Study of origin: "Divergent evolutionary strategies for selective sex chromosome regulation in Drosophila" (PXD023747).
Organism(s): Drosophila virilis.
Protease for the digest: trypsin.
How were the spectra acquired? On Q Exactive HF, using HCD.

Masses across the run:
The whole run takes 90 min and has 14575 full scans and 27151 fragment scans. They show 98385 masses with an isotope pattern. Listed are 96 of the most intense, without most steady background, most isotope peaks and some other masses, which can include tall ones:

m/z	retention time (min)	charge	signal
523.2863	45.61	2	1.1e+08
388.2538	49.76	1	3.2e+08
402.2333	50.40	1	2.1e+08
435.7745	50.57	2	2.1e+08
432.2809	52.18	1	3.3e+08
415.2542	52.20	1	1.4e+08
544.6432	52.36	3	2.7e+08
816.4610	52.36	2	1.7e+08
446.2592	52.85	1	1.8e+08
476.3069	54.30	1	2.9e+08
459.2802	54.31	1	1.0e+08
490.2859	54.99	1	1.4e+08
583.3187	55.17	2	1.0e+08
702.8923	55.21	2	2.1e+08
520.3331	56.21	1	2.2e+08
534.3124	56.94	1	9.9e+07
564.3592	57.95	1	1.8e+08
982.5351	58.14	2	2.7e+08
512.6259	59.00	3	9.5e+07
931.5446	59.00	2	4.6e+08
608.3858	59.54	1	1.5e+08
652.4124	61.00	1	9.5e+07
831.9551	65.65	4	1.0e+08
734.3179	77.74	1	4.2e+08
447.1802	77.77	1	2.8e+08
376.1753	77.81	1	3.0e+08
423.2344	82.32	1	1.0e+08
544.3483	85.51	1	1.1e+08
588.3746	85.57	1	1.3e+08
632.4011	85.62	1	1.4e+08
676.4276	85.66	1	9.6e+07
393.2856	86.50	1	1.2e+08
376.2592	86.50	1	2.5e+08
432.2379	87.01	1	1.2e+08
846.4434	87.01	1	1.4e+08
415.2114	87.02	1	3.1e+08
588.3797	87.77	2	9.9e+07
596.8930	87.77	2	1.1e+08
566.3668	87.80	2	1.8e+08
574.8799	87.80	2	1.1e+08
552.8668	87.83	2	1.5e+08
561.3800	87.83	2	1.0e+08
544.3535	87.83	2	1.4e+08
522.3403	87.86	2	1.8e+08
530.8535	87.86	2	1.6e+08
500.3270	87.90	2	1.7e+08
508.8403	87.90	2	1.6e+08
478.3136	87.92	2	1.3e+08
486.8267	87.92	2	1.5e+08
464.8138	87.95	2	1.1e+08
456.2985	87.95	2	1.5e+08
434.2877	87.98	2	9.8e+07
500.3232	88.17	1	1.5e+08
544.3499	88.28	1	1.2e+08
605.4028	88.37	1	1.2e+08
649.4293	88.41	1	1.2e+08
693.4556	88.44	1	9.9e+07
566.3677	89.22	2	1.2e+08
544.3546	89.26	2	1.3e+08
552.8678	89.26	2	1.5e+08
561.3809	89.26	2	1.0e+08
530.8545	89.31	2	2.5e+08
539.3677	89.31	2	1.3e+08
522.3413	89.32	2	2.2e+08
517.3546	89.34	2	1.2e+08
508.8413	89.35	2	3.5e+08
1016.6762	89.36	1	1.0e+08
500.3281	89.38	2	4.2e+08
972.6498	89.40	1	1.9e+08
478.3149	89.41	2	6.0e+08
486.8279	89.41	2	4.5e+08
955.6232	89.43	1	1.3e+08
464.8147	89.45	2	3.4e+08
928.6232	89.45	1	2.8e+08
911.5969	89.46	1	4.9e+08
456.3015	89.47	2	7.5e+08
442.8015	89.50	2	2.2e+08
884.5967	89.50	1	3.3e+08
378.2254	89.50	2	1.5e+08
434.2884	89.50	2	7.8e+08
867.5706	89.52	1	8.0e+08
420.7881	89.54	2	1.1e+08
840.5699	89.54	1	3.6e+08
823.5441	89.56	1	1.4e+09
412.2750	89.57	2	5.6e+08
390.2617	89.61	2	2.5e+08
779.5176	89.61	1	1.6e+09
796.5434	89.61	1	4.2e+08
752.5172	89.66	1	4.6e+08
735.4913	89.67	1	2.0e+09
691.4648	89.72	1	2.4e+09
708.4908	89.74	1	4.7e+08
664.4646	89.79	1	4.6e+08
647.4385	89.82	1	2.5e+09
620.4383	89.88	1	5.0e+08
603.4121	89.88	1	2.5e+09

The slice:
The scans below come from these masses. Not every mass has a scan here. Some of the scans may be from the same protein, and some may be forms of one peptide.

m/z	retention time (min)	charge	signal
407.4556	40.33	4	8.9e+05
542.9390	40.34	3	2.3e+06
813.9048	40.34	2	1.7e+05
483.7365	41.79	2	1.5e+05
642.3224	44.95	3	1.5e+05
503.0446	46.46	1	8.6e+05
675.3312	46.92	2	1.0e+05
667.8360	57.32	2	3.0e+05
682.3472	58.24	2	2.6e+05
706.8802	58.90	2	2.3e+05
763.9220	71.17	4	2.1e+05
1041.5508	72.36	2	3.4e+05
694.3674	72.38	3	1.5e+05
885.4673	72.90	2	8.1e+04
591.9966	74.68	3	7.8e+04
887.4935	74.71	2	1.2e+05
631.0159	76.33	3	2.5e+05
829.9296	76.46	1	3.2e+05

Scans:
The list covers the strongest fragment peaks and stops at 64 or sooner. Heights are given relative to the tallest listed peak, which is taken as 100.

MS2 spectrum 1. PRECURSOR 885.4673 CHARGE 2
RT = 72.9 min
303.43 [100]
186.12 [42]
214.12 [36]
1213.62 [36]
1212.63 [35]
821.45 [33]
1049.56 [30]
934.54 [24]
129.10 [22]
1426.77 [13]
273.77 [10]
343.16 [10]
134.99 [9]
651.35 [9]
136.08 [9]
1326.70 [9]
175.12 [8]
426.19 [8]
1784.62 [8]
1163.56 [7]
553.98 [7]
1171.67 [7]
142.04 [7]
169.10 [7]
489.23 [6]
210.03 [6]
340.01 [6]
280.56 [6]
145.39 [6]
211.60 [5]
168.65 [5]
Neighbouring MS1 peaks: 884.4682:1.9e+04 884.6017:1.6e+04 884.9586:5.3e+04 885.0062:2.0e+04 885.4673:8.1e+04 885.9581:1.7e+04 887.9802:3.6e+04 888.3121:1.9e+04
Peak assignments: 136.08 -> imm(Y) | 175.12 -> y1 | 186.12 -> a2 | 214.12 -> b2 | 343.16 -> b3 | 426.19 -> b4-H2O | 651.35 -> y5 | 821.45 -> y7 | 934.54 -> y8 | 1049.56 -> y9 | 1212.63 -> y10 | 1426.77 -> y12
Top candidate: NVETLYDLGISEFIR selected as M+1
Match probability: 99%
Other candidates: n/a

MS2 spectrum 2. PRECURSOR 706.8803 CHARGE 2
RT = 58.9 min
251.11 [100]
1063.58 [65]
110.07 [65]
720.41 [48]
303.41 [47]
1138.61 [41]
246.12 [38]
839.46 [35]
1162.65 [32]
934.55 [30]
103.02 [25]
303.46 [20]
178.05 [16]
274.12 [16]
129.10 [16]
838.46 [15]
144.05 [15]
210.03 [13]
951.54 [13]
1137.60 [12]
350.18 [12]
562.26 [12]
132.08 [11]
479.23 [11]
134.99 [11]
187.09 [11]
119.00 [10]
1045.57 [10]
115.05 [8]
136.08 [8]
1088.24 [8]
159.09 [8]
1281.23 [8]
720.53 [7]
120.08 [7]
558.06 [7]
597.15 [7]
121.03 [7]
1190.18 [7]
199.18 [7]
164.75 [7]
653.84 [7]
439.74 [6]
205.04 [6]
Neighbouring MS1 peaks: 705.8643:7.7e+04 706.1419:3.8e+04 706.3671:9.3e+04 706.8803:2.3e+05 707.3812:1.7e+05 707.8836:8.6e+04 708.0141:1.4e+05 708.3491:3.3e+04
Peak assignments: 110.07 -> imm(H) | 120.08 -> imm(F) | 251.11 -> b2 | 350.18 -> b3 | 479.23 -> b4 | 562.26 -> b5-H2O | 720.41 -> y6 | 934.55 -> y8 | 1045.57 -> y9-H2O | 1063.58 -> y9 | 1162.65 -> y10
Top candidate: (+42.01)-AHVETIPVTTFR
Match probability: 90%
Other candidates: n/a

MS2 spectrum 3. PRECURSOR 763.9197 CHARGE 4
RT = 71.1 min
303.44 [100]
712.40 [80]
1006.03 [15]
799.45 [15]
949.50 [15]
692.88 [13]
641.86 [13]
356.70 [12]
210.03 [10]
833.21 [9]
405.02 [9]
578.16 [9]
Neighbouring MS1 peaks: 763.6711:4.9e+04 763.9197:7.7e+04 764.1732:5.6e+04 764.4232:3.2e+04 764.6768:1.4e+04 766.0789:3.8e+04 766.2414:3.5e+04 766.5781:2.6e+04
Peak assignments: 356.70 -> y5++ | 641.86 -> y11++ | 712.40 -> y5 | 799.45 -> y14++ | 949.50 -> y17++ | 1006.03 -> y18++
Top candidate: TIASVLQSQIIANDTLTSAALLDPRFHR selected as M+1
Match probability: 55%
Other candidates: n/a

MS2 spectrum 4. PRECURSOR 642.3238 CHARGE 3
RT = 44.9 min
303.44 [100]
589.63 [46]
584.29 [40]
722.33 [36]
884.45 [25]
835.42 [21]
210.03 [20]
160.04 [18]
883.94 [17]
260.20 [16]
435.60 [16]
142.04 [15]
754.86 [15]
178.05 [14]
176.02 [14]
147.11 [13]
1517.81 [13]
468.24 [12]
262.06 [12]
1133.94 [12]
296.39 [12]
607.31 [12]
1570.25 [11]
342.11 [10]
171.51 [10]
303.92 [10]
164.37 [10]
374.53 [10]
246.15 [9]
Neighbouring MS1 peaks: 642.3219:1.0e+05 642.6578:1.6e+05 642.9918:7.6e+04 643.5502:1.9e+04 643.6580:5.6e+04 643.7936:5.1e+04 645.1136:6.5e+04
Peak assignments: 147.11 -> y1 | 260.20 -> y2 | 589.63 -> y15+++ | 607.31 -> y5 | 722.33 -> y6 | 835.42 -> y7 | 883.94 -> y15++
Top candidate: ASPGKHQQQQIDSEMLK
Match probability: 90%
Other candidates: n/a

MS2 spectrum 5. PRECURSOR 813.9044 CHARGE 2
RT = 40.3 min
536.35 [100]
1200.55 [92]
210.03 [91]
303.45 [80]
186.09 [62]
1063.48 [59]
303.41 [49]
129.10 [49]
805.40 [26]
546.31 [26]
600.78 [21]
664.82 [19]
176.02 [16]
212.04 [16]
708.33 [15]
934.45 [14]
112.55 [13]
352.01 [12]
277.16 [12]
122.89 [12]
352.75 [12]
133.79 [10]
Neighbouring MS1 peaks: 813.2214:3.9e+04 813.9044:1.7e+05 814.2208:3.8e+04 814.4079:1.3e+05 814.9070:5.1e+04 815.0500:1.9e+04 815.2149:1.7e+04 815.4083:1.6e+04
Peak assignments: 186.09 -> b2 | 546.31 -> b5-H2O | 600.78 -> y11++ | 664.82 -> y12++ | 805.40 -> y8 | 934.45 -> y9 | 1063.48 -> y10 | 1200.55 -> y11
Top candidate: ANIKHEEGTGGMQVR
Match probability: 90%
Other candidates: n/a

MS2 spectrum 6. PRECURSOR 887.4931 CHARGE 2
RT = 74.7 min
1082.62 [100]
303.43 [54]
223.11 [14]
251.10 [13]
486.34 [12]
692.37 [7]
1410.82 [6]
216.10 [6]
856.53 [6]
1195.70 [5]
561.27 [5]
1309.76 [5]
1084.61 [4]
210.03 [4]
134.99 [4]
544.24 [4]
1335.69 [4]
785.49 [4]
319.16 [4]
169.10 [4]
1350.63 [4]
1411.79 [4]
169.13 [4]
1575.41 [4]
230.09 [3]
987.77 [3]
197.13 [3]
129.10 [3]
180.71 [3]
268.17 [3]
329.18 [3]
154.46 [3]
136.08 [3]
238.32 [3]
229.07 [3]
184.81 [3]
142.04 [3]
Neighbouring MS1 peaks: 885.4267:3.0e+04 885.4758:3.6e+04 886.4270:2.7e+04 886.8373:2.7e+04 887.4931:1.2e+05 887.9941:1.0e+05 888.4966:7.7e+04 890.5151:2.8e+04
Peak assignments: 136.08 -> imm(Y) | 216.10 -> internal TN | 223.11 -> a2 | 251.10 -> b2 | 329.18 -> internal ITN | 486.34 -> y4 | 561.27 -> b5-H2O | 692.37 -> b6 | 785.49 -> y7 | 856.53 -> y8 | 1082.62 -> y10 | 1195.70 -> y11 | 1309.76 -> y12 | 1410.82 -> y13
Top candidate: SYITNLPEALADIVVR
Match probability: 99%
Other candidates: n/a

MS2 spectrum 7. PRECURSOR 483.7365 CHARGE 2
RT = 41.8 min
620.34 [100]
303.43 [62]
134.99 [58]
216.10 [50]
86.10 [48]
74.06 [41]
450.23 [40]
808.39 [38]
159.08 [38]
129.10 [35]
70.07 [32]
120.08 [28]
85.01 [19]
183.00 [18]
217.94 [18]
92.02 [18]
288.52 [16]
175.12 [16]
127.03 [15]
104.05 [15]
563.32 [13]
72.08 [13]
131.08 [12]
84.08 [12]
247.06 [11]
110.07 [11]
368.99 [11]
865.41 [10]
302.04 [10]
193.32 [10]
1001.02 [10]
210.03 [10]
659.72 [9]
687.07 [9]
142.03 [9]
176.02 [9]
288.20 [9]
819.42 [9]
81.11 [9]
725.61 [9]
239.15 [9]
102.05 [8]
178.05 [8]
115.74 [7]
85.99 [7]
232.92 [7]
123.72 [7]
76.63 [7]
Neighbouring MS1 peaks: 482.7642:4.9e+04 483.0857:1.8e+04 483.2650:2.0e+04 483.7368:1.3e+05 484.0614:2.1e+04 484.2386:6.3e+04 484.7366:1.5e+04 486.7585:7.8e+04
Peak assignments: 74.06 -> a1 | 86.10 -> imm(L/I) | 104.05 -> imm(M) | 131.08 -> a2 | 159.08 -> b2 | 175.12 -> y1 | 216.10 -> b3 | 450.23 -> y4 | 563.32 -> y5 | 620.34 -> y6 | 808.39 -> y8 | 865.41 -> y9
Top candidate: TGGMGLSSTR
Match probability: 99%
Other candidates: n/a

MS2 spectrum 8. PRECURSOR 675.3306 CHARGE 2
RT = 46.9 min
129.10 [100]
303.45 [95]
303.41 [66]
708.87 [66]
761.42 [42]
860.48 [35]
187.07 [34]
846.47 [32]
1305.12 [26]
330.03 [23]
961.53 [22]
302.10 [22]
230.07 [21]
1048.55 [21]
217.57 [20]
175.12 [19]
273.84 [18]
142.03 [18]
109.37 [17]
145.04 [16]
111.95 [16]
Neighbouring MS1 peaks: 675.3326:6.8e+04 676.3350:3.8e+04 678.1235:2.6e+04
Peak assignments: 175.12 -> y1 | 187.07 -> b2 | 302.10 -> b3 | 761.42 -> y6 | 860.48 -> y7 | 961.53 -> y8 | 1048.55 -> y9
Top candidate: DADSTVETDLKR
Match probability: 99%
Other candidates: n/a

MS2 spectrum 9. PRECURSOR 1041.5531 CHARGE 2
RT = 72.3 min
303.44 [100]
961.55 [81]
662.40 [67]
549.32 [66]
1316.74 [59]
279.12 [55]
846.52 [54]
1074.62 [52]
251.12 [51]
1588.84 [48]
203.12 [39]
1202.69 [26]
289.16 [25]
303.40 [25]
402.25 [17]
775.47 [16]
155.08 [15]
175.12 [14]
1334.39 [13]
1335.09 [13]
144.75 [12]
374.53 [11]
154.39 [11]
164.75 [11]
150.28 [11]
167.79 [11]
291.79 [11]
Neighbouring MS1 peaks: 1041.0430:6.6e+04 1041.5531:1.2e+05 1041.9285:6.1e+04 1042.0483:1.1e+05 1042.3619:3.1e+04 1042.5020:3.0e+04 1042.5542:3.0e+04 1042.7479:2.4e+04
Peak assignments: 175.12 -> y1 | 251.12 -> a2 | 279.12 -> b2 | 289.16 -> y2 | 402.25 -> y3 | 549.32 -> y4 | 662.40 -> y5 | 775.47 -> y6 | 846.52 -> y7 | 961.55 -> y8 | 1074.62 -> y9 | 1202.69 -> y10 | 1316.74 -> y11 | 1588.84 -> y14
Top candidate: FMLTGSQNQIDAILFLNR selected as M+1
Match probability: 99%
Other candidates: n/a

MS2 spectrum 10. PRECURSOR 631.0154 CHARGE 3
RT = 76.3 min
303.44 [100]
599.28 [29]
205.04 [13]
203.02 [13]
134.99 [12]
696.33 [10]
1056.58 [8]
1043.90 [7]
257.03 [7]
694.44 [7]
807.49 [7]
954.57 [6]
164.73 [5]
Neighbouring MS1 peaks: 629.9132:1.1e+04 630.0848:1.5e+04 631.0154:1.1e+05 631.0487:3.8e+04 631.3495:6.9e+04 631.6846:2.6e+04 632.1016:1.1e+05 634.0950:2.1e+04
Peak assignments: 599.28 -> b5 | 696.33 -> b6 | 807.49 -> y7 | 954.57 -> y8
Top candidate: ERPTDPIQFLASYLLK
Match probability: 90%
Other candidates: n/a

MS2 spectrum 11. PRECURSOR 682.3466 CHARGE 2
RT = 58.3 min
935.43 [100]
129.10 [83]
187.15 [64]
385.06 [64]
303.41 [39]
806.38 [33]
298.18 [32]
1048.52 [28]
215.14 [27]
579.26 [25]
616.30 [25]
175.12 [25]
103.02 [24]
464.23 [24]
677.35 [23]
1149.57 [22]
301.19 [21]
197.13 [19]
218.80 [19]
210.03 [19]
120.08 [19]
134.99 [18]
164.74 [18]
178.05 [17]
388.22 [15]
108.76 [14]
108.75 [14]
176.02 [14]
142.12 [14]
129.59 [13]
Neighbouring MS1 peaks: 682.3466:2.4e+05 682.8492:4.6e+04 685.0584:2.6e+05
Peak assignments: 175.12 -> y1 | 187.15 -> a2 | 197.13 -> b2-H2O | 215.14 -> b2 | 298.18 -> b3-H2O | 464.23 -> y4 | 579.26 -> y5 | 806.38 -> y7 | 935.43 -> y8 | 1048.52 -> y9 | 1149.57 -> y10
Top candidate: LTTIENLDSCVR
Match probability: 99%
Other candidates: n/a

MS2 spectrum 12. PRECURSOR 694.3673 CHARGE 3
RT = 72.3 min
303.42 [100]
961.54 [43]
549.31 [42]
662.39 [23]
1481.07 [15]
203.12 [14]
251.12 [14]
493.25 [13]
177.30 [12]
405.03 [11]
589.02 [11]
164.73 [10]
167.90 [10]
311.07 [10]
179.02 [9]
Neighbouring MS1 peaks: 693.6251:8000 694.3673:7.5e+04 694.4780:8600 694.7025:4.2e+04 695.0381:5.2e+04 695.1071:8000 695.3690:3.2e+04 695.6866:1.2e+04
Peak assignments: 251.12 -> a2 | 493.25 -> b4 | 549.31 -> y4 | 662.39 -> y5 | 961.54 -> y8
Top candidate: FMLTGSQNQIDAILFLNR
Match probability: 60%
Other candidates: n/a

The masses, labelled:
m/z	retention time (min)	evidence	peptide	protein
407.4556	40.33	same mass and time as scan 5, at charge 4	ANIKHEEGTGGMQVR	Dvir\Dref
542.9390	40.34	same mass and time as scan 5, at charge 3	ANIKHEEGTGGMQVR	Dvir\Dref
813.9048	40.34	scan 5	ANIKHEEGTGGMQVR	Dvir\Dref
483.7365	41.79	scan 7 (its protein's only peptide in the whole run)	TGGMGLSSTR	Uncharacterized protein, isoform D (B4LL10) (rests on one peptide)
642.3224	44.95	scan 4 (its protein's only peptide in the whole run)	ASPGKHQQQQIDSEMLK	Tudor domain-containing protein (B4MEG1) (rests on one peptide)
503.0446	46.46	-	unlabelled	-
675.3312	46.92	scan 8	DADSTVETDLKR	Dvir\Dref
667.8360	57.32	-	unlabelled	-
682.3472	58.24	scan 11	LTTIENLDSCVR	Dvir\Dref
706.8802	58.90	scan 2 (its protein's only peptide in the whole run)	(+42.01)-AHVETIPVTTFR	Transcription-associated protein 1 (A0A0Q9WH85) (rests on one peptide)
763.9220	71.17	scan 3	TIASVLQSQIIANDTLTSAALLDPRFHR selected as M+1 (uncertain)	Dvir\Dref, if the peptide is right
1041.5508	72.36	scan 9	FMLTGSQNQIDAILFLNR selected as M+1	Dvir\Dref
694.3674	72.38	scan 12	FMLTGSQNQIDAILFLNR (uncertain)	Dvir\Dref, if the peptide is right
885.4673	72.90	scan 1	NVETLYDLGISEFIR selected as M+1	Dvir\Dref
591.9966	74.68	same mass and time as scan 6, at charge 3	SYITNLPEALADIVVR	Dvir\Dref
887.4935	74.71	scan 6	SYITNLPEALADIVVR	Dvir\Dref
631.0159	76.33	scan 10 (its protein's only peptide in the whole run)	ERPTDPIQFLASYLLK	Protein dpy-30 homolog (B4LS85) (rests on one peptide)
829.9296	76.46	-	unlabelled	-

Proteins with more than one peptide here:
- Scans 1, 5, 6, 8, 9 and 11: 6 peptides of Dref (Dvir\Dref, B4M9F2). These scans cover residues 211-241, 245-259, 550-561, 644-655 and 715-732 of its 742 residues. Scans 3 and 12 may belong here too.